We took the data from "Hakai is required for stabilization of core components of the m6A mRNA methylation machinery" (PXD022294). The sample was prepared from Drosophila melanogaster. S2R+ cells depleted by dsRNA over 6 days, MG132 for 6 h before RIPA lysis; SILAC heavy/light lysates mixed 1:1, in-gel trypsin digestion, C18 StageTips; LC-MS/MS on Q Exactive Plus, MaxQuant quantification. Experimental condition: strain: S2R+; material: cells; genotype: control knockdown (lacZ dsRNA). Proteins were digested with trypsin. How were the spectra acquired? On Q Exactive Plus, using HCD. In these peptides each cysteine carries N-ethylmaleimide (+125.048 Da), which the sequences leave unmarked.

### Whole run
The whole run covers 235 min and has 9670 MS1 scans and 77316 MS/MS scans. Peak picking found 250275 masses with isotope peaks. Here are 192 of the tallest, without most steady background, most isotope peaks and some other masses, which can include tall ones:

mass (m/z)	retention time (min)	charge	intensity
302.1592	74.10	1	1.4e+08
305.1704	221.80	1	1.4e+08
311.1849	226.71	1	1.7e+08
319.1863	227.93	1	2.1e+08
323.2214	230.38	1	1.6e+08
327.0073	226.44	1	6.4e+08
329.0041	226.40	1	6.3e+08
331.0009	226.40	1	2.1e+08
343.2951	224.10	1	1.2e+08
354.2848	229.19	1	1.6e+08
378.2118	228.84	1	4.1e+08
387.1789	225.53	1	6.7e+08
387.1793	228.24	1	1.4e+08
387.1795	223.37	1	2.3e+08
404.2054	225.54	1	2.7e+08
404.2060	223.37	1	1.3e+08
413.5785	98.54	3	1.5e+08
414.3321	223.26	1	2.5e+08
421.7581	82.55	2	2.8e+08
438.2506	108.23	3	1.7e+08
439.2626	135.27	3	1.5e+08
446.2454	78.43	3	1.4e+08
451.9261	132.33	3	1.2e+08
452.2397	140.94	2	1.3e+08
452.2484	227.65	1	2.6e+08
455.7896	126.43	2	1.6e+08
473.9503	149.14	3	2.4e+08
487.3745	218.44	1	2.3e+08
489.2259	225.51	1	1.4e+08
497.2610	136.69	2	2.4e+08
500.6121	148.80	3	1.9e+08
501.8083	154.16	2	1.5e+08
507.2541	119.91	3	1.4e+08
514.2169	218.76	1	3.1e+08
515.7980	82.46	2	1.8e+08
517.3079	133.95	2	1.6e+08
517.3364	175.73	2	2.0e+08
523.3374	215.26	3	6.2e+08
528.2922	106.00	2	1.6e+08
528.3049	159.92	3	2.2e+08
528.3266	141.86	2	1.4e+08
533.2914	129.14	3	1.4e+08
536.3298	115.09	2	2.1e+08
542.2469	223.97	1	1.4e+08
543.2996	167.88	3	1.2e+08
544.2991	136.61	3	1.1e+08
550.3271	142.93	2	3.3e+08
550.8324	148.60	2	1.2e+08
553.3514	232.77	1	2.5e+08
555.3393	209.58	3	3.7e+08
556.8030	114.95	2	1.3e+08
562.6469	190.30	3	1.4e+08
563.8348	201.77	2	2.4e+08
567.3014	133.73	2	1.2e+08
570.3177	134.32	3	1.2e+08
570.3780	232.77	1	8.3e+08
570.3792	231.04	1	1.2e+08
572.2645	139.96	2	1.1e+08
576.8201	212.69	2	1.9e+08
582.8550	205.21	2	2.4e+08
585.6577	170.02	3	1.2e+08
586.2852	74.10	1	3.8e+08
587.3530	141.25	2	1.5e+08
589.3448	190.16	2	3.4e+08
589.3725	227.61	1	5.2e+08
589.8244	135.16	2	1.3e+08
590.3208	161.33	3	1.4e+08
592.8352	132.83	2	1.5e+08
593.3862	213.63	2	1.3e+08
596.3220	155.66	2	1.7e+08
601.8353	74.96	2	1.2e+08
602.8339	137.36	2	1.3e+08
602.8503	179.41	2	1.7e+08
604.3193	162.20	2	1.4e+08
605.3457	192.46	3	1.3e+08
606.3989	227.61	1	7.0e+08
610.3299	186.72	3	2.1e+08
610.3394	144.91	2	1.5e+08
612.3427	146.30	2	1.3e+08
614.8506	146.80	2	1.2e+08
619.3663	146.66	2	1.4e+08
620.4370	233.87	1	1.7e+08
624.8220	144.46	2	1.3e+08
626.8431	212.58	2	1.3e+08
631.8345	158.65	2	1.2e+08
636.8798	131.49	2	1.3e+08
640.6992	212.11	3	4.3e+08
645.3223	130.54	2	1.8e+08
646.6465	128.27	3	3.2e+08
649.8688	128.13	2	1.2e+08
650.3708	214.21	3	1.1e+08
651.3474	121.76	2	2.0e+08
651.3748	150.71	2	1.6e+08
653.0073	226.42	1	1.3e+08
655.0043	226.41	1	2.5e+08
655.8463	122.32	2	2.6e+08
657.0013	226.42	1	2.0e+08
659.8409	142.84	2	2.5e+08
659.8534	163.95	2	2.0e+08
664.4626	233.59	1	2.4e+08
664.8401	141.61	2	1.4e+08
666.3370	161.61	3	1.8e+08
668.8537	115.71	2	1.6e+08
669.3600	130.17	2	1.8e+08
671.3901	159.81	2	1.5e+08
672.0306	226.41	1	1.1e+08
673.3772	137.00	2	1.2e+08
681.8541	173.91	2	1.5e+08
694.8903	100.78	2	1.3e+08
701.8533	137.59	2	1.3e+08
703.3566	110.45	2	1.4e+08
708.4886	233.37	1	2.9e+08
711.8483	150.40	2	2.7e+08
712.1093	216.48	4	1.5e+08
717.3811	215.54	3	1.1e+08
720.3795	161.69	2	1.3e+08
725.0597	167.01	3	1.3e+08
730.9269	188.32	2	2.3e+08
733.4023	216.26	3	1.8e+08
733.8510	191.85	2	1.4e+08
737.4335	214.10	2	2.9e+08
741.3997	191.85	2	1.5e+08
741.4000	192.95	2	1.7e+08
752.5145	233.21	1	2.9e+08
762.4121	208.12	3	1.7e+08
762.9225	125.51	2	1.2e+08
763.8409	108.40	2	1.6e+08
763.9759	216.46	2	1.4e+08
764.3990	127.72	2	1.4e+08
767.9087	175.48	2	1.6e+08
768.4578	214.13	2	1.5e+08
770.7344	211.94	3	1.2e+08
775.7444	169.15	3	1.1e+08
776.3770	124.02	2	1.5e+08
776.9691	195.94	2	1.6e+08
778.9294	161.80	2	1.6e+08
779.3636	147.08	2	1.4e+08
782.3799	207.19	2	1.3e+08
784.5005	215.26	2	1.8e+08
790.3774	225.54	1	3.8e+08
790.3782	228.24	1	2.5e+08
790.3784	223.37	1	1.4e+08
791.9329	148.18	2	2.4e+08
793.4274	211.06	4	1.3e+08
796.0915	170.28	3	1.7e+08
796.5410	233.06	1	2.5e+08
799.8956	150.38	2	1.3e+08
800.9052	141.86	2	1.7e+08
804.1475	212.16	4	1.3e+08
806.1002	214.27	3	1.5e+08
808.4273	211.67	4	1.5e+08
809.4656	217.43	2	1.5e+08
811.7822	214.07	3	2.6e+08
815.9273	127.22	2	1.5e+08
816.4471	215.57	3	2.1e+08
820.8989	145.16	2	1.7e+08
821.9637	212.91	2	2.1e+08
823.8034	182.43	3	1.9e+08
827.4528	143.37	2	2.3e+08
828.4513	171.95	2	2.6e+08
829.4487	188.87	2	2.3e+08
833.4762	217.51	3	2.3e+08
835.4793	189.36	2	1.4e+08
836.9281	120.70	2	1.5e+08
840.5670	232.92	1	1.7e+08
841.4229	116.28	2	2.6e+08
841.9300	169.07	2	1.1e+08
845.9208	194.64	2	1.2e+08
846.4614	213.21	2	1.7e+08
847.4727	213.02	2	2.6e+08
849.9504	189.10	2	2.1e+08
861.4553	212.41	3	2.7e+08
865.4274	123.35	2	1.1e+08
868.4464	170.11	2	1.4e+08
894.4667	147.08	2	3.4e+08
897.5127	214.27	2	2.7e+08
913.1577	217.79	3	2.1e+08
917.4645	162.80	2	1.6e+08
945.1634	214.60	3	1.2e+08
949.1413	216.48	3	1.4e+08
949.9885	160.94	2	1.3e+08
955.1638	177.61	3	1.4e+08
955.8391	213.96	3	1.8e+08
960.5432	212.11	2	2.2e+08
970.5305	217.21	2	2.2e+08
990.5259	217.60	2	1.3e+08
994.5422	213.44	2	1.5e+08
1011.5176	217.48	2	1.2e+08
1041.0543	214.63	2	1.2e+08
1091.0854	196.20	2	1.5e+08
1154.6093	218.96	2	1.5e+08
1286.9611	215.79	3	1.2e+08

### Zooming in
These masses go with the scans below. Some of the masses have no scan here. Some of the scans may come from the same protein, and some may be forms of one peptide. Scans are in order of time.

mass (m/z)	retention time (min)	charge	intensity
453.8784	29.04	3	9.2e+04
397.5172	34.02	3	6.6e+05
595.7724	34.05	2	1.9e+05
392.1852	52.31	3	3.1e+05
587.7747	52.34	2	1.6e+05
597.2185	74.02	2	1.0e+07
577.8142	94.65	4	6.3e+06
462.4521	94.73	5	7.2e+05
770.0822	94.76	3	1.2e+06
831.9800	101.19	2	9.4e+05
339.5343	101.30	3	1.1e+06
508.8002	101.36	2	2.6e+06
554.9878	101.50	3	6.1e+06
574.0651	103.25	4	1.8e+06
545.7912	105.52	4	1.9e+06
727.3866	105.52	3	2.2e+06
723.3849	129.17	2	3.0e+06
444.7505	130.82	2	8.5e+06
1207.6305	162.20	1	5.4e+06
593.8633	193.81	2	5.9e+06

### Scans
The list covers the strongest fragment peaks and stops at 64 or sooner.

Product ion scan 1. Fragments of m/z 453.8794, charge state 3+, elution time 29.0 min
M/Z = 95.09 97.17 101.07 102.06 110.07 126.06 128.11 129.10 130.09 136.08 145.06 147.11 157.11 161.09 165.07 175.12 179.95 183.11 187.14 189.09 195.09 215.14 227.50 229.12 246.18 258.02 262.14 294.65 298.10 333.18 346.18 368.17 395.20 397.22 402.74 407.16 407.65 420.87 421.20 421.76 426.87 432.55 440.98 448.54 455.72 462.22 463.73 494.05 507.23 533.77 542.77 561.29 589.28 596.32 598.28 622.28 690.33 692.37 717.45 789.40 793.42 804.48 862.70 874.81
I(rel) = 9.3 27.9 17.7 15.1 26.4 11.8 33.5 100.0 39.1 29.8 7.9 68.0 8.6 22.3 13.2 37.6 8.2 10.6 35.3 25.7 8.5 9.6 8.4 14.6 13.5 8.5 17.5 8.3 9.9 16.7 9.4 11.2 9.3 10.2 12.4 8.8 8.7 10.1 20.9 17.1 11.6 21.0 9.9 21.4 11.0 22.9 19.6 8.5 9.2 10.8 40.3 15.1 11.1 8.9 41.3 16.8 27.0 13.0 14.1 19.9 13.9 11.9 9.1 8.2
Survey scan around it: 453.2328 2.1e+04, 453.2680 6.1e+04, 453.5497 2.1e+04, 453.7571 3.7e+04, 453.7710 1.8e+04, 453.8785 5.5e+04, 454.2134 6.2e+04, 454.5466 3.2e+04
Candidate peptides:
  M(ox)QTGHVEVEADK | almost certain
Ions assigned: y1-H2O+ = 129.10, y1+ = 147.11, y11-NH3++ = 598.28, y10++ = 542.77, y1-NH3+ = 130.09, y6+ = 690.33, immonium H = 110.07, y4+ = 462.22, parent-CH4SO+++ = 432.55, y7+ = 789.40, y8++ = 463.73, immonium Q = 101.07, y2+ = 262.14, y3+ = 333.18, immonium E = 102.06, y5+ = 561.29, y10-H2O++ = 533.77, y7++ = 395.20, b5-CH4SO+ = 507.23

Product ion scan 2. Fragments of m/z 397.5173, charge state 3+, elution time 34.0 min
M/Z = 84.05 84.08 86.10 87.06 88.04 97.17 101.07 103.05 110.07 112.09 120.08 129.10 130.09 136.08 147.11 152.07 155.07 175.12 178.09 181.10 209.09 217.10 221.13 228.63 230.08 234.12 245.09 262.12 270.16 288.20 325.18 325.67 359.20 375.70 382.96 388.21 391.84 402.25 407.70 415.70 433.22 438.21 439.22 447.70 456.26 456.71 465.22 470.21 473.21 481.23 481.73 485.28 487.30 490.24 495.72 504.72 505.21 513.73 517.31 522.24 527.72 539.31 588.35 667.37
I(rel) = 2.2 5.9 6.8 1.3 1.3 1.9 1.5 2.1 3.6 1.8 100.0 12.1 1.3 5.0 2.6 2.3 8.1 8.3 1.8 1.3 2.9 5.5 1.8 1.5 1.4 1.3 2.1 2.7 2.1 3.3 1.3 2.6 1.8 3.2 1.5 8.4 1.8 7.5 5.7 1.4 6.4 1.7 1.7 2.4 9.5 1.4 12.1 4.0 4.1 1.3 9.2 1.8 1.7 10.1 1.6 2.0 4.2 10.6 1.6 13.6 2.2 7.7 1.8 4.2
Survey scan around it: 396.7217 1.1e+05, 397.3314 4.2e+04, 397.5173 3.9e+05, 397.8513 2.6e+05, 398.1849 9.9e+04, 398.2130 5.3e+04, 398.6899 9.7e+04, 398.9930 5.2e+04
Candidate peptides:
  FNDM(ox)QHNLR | almost certain
Ions assigned: immonium F = 120.08, y8++ = 522.24, y7++ = 465.22, y8-NH3++ = 513.73, y8-CH4SO++ = 490.24, y1+ = 175.12, y4+ = 539.31, y3+ = 402.25, immonium L/I = 86.10, y7-CH4SO++ = 433.22, y6++ = 407.70, y5+ = 667.37, immonium H = 110.07, y2+ = 288.20, y6-CH4SO++ = 375.70, b2+ = 262.12, y5-NH3++ = 325.67, immonium Q-NH3 = 84.05, b2-NH3+ = 245.09, y4++ = 270.16, parent-NH3+++ = 391.84, immonium R-NH3 = 112.09, immonium Q = 101.07, y7-NH3++ = 456.71, int(ND) = 230.08, immonium D = 88.04, a2+ = 234.12, immonium N = 87.06

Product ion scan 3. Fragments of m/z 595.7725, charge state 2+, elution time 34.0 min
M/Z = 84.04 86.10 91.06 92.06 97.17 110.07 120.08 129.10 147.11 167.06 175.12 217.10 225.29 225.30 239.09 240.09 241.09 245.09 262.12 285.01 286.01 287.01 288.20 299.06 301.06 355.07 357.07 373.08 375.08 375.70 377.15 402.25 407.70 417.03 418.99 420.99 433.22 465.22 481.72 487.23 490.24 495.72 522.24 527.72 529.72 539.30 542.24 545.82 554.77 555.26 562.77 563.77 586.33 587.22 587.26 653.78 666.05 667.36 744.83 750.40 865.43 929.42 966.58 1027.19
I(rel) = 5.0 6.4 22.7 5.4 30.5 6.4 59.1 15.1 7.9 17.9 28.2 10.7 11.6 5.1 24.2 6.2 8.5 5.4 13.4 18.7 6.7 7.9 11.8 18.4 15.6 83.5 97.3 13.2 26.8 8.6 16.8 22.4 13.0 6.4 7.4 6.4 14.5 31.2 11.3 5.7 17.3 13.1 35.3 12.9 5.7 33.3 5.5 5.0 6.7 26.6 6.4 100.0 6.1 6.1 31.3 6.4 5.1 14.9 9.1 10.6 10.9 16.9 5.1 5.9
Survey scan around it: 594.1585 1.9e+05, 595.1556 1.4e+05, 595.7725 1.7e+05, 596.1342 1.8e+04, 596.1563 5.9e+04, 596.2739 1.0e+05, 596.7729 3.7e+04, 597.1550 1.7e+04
The same neutral mass as scan 2, at another charge and at about the same time. The peaks in common include scan 2's y1+, y2+, y3+, y4+, y5+, y6++, y7++ and y8++.
Candidate peptides:
  FNDM(ox)QHNLR | almost certain
Ions assigned: parent-CH4SO++ = 563.77, immonium F = 120.08, y8++ = 522.24, y4+ = 539.30, parent-NH3++ = 587.26, y7++ = 465.22, y1+ = 175.12, y3+ = 402.25, y8-CH4SO++ = 490.24, y7+ = 929.42, b3+ = 377.15, y5+ = 667.36, y7-CH4SO++ = 433.22, b2+ = 262.12, y6++ = 407.70, y2+ = 288.20, y7-CH4SO+ = 865.43, y6-CH4SO+ = 750.40, y6-CH4SO++ = 375.70, immonium H = 110.07, immonium L/I = 86.10, b2-NH3+ = 245.09, immonium Q-NH3 = 84.04

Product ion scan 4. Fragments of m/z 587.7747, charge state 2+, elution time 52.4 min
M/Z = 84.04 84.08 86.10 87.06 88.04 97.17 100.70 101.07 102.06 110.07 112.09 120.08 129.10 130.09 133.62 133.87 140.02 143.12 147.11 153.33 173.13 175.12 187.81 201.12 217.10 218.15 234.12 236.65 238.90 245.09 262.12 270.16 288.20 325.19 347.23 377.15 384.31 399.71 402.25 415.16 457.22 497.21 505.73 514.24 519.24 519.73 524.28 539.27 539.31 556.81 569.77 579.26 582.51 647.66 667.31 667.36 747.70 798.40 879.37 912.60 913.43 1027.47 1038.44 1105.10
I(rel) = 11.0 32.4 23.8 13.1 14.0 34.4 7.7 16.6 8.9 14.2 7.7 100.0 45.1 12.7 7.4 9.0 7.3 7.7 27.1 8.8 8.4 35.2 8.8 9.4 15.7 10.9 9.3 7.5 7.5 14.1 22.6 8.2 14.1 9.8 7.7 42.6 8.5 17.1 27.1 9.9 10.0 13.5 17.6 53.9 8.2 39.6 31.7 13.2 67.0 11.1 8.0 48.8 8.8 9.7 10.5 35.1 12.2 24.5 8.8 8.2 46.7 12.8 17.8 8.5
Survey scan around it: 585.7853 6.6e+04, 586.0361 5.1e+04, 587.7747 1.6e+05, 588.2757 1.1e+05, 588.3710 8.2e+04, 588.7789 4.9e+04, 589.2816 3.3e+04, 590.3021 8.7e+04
Against scan 2, this peptide measures about 16.00 Da lighter. Recurring here: that scan's b2+, y1+, y2+, y3+, y4+, y4++ and y5+. Moved by the same mass, divided by the ion's charge: scan 2's y6++ to 399.71, y7++ to 457.22, y8++ to 514.24.
Candidate peptides:
  FNDMQHNLR | almost certain
Ions assigned: immonium F = 120.08, y4+ = 539.31, y8++ = 514.24, parent-NH3++ = 579.26, y7+ = 913.43, b3+ = 377.15, y1+ = 175.12, y5+ = 667.36, y3+ = 402.25, y6+ = 798.40, immonium L/I = 86.10, b2+ = 262.12, y8-NH3++ = 505.73, y6++ = 399.71, immonium Q = 101.07, immonium H = 110.07, b2-NH3+ = 245.09, y2+ = 288.20, immonium D = 88.04, immonium N = 87.06, y8+ = 1027.47, immonium Q-NH3 = 84.04, y7++ = 457.22, a2+ = 234.12, y4++ = 270.16, immonium R-NH3 = 112.09

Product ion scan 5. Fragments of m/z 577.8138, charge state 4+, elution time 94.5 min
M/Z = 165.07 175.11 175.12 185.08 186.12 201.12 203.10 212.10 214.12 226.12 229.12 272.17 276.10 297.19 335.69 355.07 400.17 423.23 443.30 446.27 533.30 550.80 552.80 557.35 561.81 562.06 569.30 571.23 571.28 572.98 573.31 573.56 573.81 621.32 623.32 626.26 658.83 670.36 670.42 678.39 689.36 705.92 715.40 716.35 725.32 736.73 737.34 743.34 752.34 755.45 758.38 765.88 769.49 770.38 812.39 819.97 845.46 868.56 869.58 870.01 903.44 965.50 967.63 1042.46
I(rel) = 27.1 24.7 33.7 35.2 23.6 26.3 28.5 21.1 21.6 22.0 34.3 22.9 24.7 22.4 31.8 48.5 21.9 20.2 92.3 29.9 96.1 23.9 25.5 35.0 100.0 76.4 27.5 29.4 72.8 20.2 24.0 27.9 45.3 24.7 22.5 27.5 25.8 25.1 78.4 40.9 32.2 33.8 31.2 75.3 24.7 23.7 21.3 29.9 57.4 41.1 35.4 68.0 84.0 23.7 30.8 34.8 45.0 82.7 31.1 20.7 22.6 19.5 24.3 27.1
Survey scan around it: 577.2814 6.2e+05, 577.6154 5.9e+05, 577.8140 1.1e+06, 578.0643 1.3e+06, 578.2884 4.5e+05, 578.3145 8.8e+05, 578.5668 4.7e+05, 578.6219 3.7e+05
Candidate peptides:
  M(ox)QTGHVEVEADKVVVLNPAKK | almost certain
Ions assigned: parent-CH4SO++++ = 561.81, y4+ = 443.30, y7+ = 769.49, y8+ = 868.56, y6+ = 670.42, parent-CH4SO++++ M+1 = 562.06, parent-NH3++++ M+1 = 573.81, y14++ = 755.45, y19+++ = 678.39, y5+ = 557.35, y15++ = 819.97, y13++ = 705.92, b5+ = 571.23, parent-NH3++++ = 573.56, b2+ = 276.10, y9+ = 967.63, parent-H2O++++ = 573.31, b14++ = 770.38, int(PAK) = 297.19, b7++ = 400.17, b2-CH4SO+ = 212.10

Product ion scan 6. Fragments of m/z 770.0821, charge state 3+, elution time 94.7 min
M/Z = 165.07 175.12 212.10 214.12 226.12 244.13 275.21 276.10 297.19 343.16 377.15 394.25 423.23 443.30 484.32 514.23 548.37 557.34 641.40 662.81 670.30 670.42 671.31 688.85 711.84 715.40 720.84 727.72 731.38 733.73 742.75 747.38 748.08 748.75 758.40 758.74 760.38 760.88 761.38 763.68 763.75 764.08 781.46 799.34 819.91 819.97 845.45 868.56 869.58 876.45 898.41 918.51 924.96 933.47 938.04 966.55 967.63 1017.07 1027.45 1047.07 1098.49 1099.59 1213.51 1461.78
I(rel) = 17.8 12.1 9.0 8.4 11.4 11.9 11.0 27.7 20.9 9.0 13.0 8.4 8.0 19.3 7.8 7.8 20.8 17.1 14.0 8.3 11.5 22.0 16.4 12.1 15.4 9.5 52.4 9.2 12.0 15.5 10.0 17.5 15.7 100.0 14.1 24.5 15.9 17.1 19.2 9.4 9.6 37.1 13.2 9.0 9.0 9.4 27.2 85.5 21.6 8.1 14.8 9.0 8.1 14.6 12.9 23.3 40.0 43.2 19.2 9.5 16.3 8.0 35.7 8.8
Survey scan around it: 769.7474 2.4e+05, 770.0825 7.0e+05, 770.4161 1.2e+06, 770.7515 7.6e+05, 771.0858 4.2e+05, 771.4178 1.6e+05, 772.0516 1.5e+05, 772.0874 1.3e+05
The same neutral mass as scan 5, in a different charge state and at about the same time. Shared peaks include scan 5's b2+, y4+, y5+, y6+, y8+, y9+ and y15++.
Candidate peptides:
  M(ox)QTGHVEVEADKVVVLNPAKK | almost certain
Ions assigned: parent-CH4SO+++ = 748.75, y8+ = 868.56, b13++ = 720.84, y19++ = 1017.07, y9+ = 967.63, parent-H2O+++ = 764.08, b11+ = 1213.51, b2+ = 276.10, y18++ = 966.55, y6+ = 670.42, int(PAK) = 297.19, y10++ = 548.37, y4+ = 443.30, b9+ = 1027.45, b14-H2O++ = 761.38, y5+ = 557.34, b12++ = 671.31, b10+ = 1098.49, b13-H2O++ = 711.84, b8+ = 898.41, b17++ = 933.47, y12++ = 641.40, b3+ = 377.15, y17++ = 938.04, int(DK) = 244.13, b6+ = 670.30, y2+ = 275.21, y15++ = 819.97, b7+ = 799.34, b2-CH4SO+ = 212.10, b15++ = 819.91, b16++ = 876.45, b17-NH3++ = 924.96, b9++ = 514.23, y9++ = 484.32

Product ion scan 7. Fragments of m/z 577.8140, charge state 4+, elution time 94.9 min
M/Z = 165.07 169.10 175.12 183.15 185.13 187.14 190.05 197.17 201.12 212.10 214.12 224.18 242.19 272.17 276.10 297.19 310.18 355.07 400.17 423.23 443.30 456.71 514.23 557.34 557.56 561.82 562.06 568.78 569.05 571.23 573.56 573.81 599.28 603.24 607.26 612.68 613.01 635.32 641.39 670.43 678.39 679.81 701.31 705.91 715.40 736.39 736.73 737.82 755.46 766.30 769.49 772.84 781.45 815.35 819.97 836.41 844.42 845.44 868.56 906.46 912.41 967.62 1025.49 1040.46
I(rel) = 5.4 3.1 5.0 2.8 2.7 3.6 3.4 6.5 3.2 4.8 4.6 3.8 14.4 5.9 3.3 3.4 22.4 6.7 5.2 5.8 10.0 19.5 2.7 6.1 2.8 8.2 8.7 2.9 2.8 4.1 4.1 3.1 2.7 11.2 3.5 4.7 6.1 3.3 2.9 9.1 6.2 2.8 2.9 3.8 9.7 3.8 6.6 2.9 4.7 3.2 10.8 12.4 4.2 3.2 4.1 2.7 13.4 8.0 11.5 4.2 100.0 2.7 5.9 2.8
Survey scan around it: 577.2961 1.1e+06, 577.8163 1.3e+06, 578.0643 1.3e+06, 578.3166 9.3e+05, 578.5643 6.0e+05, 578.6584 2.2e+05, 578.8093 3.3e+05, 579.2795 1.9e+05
Same precursor as scan 5 and at about the same time. The peaks in common include that scan's y6+, y7+, y8+, y9+, y13++, y14++, y15++ and y19+++.
Candidate peptides:
  M(ox)QTGHVEVEADKVVVLNPAKK | almost certain
Ions assigned: y8+ = 868.56, y7+ = 769.49, y4+ = 443.30, y6+ = 670.43, parent-CH4SO++++ M+1 = 562.06, parent-CH4SO++++ = 561.82, y19+++ = 678.39, y5+ = 557.34, b7++ = 400.17, b2-CH4SO+ = 212.10, y14++ = 755.46, y15++ = 819.97, parent-NH3++++ = 573.56, b5+ = 571.23, y13++ = 705.91, b11++ = 607.26, int(PAK) = 297.19, b2+ = 276.10, parent-NH3++++ M+1 = 573.81, y12++ = 641.39, b9++ = 514.23, y9+ = 967.62
Likely co-fragmented peptide: KIPNFEDYK, 2+, precursor 577.30. Ions: b2+ = 242.19, y2+ = 310.18, y5+ = 701.31, y6+ = 815.35, b7+ = 844.42, y7+ = 912.41, y8+ = 1025.49

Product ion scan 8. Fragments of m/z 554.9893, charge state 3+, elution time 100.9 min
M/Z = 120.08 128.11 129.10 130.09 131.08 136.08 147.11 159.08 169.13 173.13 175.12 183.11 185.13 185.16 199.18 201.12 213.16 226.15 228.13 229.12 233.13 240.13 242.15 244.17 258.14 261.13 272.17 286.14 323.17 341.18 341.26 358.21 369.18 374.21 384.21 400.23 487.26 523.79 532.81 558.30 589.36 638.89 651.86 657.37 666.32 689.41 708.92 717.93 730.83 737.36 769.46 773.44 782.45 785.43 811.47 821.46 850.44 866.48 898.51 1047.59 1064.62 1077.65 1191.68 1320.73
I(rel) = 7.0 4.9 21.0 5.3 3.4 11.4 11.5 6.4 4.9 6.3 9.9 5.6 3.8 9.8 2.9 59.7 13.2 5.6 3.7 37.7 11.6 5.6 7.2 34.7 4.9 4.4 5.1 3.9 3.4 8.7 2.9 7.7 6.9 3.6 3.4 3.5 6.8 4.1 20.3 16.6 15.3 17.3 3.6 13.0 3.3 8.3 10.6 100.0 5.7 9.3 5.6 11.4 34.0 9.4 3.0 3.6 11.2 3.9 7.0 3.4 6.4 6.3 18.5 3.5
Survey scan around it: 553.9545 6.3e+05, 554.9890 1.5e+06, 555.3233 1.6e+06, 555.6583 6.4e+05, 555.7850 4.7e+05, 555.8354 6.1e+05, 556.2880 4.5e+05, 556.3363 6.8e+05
Candidate peptides:
  VEGTVIPRPAATINPK | almost certain
Ions assigned: y14++ = 717.93, a2+ = 201.12, b2+ = 229.12, y2+ = 244.17, y15++ = 782.45, y1-H2O+ = 129.10, y10++ = 532.81, y12++ = 638.89, y11++ = 589.36, int(VI) = 213.16, y1+ = 147.11, y15-H2O++ = 773.44, y14-H2O++ = 708.92, int(VI-CO) = 185.16, y3-NH3+ = 341.18, y13++ = 689.41, y3+ = 358.21, b4-H2O+ = 369.18, int(GT) = 159.08, y10+ = 1064.62, y2-H2O+ = 226.15, int(PAA) = 240.13, y1-NH3+ = 130.09, a3+ = 258.14, b3+ = 286.14, int(IN) = 228.13, y10-NH3+ = 1047.59, int(GT-CO) = 131.08, y8+ = 811.47

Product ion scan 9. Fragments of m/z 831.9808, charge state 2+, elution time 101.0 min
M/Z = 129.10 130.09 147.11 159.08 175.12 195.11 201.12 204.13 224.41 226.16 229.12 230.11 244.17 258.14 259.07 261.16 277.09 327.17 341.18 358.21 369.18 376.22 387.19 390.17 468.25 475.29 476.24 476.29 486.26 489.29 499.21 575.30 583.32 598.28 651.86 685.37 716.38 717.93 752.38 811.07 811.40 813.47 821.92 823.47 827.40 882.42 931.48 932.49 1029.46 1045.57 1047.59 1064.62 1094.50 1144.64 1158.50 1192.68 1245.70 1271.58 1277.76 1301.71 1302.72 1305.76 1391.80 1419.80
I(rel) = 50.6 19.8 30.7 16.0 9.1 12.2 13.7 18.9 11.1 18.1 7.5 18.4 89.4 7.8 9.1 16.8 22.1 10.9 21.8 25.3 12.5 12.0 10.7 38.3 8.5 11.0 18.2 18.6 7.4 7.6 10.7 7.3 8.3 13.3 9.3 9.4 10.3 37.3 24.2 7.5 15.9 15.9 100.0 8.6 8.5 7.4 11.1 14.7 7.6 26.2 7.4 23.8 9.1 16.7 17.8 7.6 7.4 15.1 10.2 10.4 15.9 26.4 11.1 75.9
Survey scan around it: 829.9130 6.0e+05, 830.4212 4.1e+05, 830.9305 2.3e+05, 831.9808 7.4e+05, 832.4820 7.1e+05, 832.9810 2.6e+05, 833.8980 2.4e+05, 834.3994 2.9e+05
The same neutral mass as scan 8, at another charge and at about the same time. The peaks in common include that scan's b2+, y1+, y2+, y3+, y10+ and y14++.
Candidate peptides:
  VEGTVIPRPAATINPK | almost certain
Ions assigned: y2+ = 244.17, b14+ = 1419.80, y1-H2O+ = 129.10, y14++ = 717.93, y1+ = 147.11, b13+ = 1305.76, y3+ = 358.21, y10+ = 1064.62, y3-NH3+ = 341.18, y1-NH3+ = 130.09, y2-H2O+ = 226.16, a2+ = 201.12, b4-H2O+ = 369.18, a14+ = 1391.80, b4+ = 387.19, a13+ = 1277.76, parent-NH3++ = 823.47, b5-H2O+ = 468.25, a3+ = 258.14, b2+ = 229.12, y10-NH3+ = 1047.59, b5+ = 486.26
Likely co-fragmented peptide: M(ox)ELIEM(ox)SGYVAEEK, 2+, precursor 830.88. Ions: b2+ = 277.09, b3+ = 390.17, y4+ = 476.24, y5+ = 575.30, y8+ = 882.42, y9+ = 1029.46, y10+ = 1158.50, y11+ = 1271.58

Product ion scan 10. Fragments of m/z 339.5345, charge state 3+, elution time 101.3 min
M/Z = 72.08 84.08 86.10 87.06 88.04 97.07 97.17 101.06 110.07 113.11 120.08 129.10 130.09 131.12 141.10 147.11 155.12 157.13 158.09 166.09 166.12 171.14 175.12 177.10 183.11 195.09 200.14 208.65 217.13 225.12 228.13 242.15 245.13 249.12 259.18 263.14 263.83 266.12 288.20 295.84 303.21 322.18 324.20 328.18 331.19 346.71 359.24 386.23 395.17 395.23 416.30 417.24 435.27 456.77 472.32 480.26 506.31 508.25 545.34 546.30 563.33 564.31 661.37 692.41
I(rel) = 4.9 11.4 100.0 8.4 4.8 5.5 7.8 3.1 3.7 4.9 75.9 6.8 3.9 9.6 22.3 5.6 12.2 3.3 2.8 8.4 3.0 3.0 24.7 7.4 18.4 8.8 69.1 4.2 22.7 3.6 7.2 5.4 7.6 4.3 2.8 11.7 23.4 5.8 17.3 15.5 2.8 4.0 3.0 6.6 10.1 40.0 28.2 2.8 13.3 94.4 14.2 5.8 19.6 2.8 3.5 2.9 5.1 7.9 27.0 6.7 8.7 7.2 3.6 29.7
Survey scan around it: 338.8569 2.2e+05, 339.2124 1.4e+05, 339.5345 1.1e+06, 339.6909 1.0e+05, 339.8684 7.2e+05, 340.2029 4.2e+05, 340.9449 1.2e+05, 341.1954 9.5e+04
Candidate peptides:
  NLPFEIRK | almost certain
Ions assigned: immonium L/I = 86.10, y6++ = 395.23, immonium F = 120.08, a2+ = 200.14, y5++ = 346.71, y5+ = 692.41, y4+ = 545.34, y6+++ = 263.83, int(PF-CO) = 217.13, y3+ = 416.30, immonium K-NH3 = 84.08, a1+ = 87.06, int(PF) = 245.13, b2+ = 228.13, y1-H2O+ = 129.10, int(FEIR) = 546.30, y1+ = 147.11, y3++ = 208.65, y1-NH3+ = 130.09, y6-H2O++ = 386.23, y2+ = 303.21

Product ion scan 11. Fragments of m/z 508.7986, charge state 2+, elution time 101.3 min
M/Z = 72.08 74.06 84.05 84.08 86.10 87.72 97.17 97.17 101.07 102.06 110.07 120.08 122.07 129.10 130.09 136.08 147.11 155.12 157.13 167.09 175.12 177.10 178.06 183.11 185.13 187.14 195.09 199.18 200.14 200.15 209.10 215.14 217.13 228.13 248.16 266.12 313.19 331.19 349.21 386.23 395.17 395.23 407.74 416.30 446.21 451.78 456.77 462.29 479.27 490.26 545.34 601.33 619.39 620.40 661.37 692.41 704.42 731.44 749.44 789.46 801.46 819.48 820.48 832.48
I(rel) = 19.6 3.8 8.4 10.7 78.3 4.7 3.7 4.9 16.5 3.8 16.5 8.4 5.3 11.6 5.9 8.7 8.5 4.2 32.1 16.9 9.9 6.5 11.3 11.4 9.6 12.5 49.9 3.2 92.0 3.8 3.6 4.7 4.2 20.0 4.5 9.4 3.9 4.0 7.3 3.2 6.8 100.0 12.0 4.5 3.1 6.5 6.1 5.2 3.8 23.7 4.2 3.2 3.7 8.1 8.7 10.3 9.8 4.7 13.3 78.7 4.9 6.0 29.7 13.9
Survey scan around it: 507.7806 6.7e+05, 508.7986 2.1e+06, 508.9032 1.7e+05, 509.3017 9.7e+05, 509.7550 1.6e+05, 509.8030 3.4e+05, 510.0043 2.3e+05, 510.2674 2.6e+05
The same neutral mass as scan 10, at another charge and at about the same time. Shared peaks include scan 10's b2+, y1+, y3+, y4+, y5+ and y6++.
Candidate peptides:
  NLPFEIRK | almost certain
Ions assigned: y6++ = 395.23, a2+ = 200.14, y6+ = 789.46, immonium L/I = 86.10, b2+ = 228.13, y1-H2O+ = 129.10, immonium K-NH3 = 84.08, y5+ = 692.41, y1+ = 147.11, immonium F = 120.08, immonium E-H2O = 84.05, y7++ = 451.78, y1-NH3+ = 130.09, y3+ = 416.30, y4+ = 545.34, immonium E = 102.06, y6-H2O++ = 386.23

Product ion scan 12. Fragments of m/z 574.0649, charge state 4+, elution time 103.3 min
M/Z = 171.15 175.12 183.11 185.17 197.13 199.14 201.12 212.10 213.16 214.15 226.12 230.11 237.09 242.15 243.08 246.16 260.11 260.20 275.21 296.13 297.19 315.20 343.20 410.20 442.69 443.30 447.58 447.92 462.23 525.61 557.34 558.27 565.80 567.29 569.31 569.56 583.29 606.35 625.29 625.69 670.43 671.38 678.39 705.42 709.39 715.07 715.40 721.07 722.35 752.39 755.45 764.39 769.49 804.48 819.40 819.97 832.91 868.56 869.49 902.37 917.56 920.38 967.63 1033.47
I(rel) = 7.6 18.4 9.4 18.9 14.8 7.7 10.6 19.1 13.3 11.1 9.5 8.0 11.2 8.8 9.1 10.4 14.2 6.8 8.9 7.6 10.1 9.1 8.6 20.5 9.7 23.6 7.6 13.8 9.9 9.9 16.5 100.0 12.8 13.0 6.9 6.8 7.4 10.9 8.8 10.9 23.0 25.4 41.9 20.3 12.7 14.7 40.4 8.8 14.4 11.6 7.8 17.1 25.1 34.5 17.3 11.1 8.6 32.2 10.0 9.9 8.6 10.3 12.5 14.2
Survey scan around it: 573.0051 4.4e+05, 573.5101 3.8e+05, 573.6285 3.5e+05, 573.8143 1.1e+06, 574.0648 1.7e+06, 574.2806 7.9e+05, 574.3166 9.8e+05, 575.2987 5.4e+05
Candidate peptides:
  MQTGHVEVEADKVVVLNPAKK at M+1 | almost certain
Ions assigned: y19+++ = 678.39, y8+ = 868.56, y7+ = 769.49, y4+ = 443.30, y6+ = 670.43, y5+ = 557.34, b2+ = 260.11, y9+ = 967.63, y15++ = 819.97, y17+++ = 625.69, int(PAK) = 297.19, b2-NH3+ = 243.08, y2+ = 275.21, y20+++ = 721.07, int(DKV) = 343.20, y14++ = 755.45, int(TGH) = 296.13, parent-H2O++++ = 569.31, parent-NH3++++ = 569.56

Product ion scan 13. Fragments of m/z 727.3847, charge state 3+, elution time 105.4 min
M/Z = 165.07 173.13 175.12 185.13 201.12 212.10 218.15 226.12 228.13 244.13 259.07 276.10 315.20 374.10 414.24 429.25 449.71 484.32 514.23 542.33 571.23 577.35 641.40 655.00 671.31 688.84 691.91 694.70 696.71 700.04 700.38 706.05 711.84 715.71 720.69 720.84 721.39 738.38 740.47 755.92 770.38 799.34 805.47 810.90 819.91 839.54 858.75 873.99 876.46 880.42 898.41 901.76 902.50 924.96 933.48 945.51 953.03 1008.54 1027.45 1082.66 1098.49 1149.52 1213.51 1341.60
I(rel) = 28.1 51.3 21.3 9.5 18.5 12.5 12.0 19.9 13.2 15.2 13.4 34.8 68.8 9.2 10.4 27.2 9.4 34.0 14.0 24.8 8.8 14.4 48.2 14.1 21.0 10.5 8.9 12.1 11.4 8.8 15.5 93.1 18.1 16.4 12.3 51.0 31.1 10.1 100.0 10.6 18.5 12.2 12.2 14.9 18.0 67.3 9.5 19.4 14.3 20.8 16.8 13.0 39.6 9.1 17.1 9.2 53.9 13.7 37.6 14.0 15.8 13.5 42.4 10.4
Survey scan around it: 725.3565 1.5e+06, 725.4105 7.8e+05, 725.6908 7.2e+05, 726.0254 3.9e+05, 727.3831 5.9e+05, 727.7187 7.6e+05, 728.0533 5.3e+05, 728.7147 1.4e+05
Against scan 6, the neutral mass is about 128.09 Da lighter. Recurring here: scan 6's b9++, b10+, b11+, b12++, b13++, b15++, b16++ and b17++. Shifted by that mass: scan 6's y4+ to 315.20 (y3+ here), y5+ to 429.25 (y4+ here), y6+ to 542.33 (y5+ here), y8+ to 740.47 (y7+ here), y9+ to 839.54 (y8+ here).
Candidate peptides:
  M(ox)QTGHVEVEADKVVVLNPAK | almost certain
Ions assigned: y7+ = 740.47, parent-CH4SO+++ = 706.05, y3+ = 315.20, y8+ = 839.54, y18++ = 953.03, b13++ = 720.84, y6+ = 641.40, b11+ = 1213.51, y17++ = 902.50, b9+ = 1027.45, b2+ = 276.10, y9++ = 484.32, parent-H2O+++ = 721.39, y4+ = 429.25, y5+ = 542.33, b12++ = 671.31, y16++ = 873.99, y2-NH3+ = 201.12, b14++ = 770.38, b13-H2O++ = 711.84, b15++ = 819.91, b17++ = 933.48, b8+ = 898.41, b10+ = 1098.49, int(DK) = 244.13, b15-H2O++ = 810.90, y11++ = 577.35, b16++ = 876.46, y10+ = 1082.66, b9++ = 514.23, y19-NH3++ = 1008.54, b11-CH4SO+ = 1149.52, b2-NH3+ = 259.07, int(LN) = 228.13, b2-CH4SO+ = 212.10, b7+ = 799.34, y15++ = 805.47, y2+ = 218.15, y14++ = 755.92, int(ADKV) = 414.24, b12+ = 1341.60, b8++ = 449.71, b17-NH3++ = 924.96, b5+ = 571.23

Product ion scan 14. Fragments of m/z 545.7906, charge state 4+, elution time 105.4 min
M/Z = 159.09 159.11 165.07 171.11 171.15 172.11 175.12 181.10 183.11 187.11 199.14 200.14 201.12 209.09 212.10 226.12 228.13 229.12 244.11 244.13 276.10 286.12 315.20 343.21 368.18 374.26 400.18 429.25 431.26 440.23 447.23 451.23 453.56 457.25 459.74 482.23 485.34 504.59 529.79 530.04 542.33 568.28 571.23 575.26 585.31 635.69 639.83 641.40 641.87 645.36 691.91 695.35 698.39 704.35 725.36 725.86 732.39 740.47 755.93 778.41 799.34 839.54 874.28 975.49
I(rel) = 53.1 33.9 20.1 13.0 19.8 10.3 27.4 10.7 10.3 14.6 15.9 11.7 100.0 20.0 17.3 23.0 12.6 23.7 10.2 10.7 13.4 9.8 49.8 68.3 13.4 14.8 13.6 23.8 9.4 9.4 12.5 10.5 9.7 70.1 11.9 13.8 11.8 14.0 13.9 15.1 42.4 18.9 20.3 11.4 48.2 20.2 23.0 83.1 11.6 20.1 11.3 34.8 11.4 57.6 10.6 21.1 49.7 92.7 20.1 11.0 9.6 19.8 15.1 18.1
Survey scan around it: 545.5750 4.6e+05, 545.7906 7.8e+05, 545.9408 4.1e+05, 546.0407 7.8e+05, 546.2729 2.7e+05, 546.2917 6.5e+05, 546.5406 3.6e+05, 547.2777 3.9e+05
Same neutral mass as scan 13, in a different charge state and at about the same time. The peaks in common include that scan's b7+, y3+, y4+, y5+, y6+, y7+, y8+ and y14++.
Candidate peptides:
  M(ox)QTGHVEVEADKVVVLNPAK | almost certain
Ions assigned: y2-NH3+ = 201.12, y7+ = 740.47, y6+ = 641.40, y3+ = 315.20, y5+ = 542.33, y4+ = 429.25, b5+ = 571.23, y18+++ = 635.69, y14++ = 755.93, y8+ = 839.54, b2-CH4SO+ = 212.10, parent-CH4SO++++ M+1 = 530.04, parent-CH4SO++++ = 529.79, b7++ = 400.18, b2+ = 276.10, y2-H2O+ = 200.14, y12++ = 641.87, b5++ = 286.12, b7+ = 799.34

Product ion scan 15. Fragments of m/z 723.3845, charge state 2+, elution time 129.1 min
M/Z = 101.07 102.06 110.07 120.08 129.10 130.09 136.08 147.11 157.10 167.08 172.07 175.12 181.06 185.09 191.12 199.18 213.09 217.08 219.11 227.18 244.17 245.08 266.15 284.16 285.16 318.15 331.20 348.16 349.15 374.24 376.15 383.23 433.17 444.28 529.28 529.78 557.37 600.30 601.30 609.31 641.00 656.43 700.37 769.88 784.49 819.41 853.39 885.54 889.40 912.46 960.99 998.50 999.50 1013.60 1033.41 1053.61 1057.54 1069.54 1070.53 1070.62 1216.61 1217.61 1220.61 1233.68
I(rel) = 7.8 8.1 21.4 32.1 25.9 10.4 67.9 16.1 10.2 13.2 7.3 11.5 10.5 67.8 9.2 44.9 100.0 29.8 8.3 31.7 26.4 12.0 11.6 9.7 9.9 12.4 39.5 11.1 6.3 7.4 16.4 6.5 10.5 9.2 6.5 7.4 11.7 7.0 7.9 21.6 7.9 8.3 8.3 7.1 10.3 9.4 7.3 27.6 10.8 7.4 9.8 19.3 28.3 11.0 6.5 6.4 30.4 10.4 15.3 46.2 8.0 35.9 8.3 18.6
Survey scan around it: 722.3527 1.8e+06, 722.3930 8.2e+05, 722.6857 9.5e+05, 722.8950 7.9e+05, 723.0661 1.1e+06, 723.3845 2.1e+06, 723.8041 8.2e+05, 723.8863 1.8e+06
Candidate peptides:
  (+26)-DAYGQTQVLLSPK | more likely than not
Ions assigned: b2+ = 213.09, immonium Y = 136.08, a2+ = 185.09, y10+ = 1070.62, int(LL-CO) = 199.18, y3+ = 331.20, int(LL) = 227.18, y8+ = 885.54, y2+ = 244.17, y1-H2O+ = 129.10, y11+ = 1233.68, b3+ = 376.15, y1+ = 147.11, y5+ = 557.37, a3+ = 348.16, y9+ = 1013.60, b8+ = 889.40, b4+ = 433.17, y1-NH3+ = 130.09, y7+ = 784.49, y4+ = 444.28, y6+ = 656.43, immonium Q = 101.07, int(YGQ) = 349.15

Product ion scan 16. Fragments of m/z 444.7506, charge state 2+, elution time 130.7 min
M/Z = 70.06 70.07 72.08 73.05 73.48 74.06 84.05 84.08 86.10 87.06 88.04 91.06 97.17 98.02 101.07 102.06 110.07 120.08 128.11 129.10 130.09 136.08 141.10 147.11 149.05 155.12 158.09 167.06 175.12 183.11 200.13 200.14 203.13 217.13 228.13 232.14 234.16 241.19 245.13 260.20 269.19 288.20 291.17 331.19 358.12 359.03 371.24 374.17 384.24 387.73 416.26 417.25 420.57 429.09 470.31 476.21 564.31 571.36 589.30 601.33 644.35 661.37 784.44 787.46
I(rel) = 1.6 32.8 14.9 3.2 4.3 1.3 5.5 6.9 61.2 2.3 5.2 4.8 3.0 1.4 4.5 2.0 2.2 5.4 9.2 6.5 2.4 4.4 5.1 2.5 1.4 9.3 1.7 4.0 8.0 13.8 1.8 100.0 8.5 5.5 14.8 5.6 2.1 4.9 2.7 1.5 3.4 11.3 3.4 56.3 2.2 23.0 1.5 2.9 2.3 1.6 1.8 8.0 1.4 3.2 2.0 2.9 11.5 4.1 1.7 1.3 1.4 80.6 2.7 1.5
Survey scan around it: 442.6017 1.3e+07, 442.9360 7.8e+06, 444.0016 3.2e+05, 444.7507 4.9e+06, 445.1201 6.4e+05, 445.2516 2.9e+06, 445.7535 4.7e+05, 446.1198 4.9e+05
Relative to scan 10, the neutral mass is about 128.10 Da lighter. Shared peaks include that scan's b2+. Shifted by that mass, divided by the ion's charge: that scan's y2+ to 175.12 (y1+ here), y3+ to 288.20 (y2+ here), y4+ to 417.25 (y3+ here), y5+ to 564.31 (y4+ here), y6++ to 331.19 (y5++ here).
Candidate peptides:
  NLPFEIR | almost certain
Ions assigned: a2+ = 200.14, y5+ = 661.37, immonium L/I = 86.10, y5++ = 331.19, immonium P = 70.07, b2+ = 228.13, y4+ = 564.31, y2+ = 288.20, y3+ = 417.25, y1+ = 175.12, immonium E-H2O = 84.05, int(PF-CO) = 217.13, immonium F = 120.08, int(PFE) = 374.17, int(PF) = 245.13, a1+ = 87.06, immonium E = 102.06, y1-NH3+ = 158.09, y6++ = 387.73, y5-NH3+ = 644.35

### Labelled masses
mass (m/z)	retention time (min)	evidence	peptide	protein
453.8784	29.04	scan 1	M(ox)QTGHVEVEADK	AspRS-m
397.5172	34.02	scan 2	FNDM(ox)QHNLR	AspRS-m
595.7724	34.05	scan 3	FNDM(ox)QHNLR	AspRS-m
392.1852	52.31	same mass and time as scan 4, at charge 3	FNDMQHNLR	AspRS-m
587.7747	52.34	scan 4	FNDMQHNLR	AspRS-m
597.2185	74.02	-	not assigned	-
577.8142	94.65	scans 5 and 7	M(ox)QTGHVEVEADKVVVLNPAKK	AspRS-m
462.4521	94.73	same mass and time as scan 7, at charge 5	M(ox)QTGHVEVEADKVVVLNPAKK	AspRS-m
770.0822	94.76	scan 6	M(ox)QTGHVEVEADKVVVLNPAKK	AspRS-m
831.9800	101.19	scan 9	VEGTVIPRPAATINPK	AspRS-m
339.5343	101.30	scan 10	NLPFEIRK	AspRS-m
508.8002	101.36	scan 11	NLPFEIRK	AspRS-m
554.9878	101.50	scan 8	VEGTVIPRPAATINPK	AspRS-m
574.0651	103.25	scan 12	MQTGHVEVEADKVVVLNPAKK at M+1	AspRS-m
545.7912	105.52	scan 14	M(ox)QTGHVEVEADKVVVLNPAK	AspRS-m
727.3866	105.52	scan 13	M(ox)QTGHVEVEADKVVVLNPAK	AspRS-m
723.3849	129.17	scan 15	(+26)-DAYGQTQVLLSPK (uncertain)	AspRS-m, if the peptide is right
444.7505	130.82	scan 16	NLPFEIR	AspRS-m
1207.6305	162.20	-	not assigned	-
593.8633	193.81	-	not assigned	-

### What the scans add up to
- Scans 1, 2, 3, 4, 5, 6, 7, 8, 9, 10, 11, 12, 13, 14 and 16: 7 peptides of Aspartyl-tRNA synthetase, mitochondrial, isoform D (AspRS-m, M9PDL2). These scans cover residues 529-573 and 592-600 of its 1139 residues. Scan 15 may belong here too.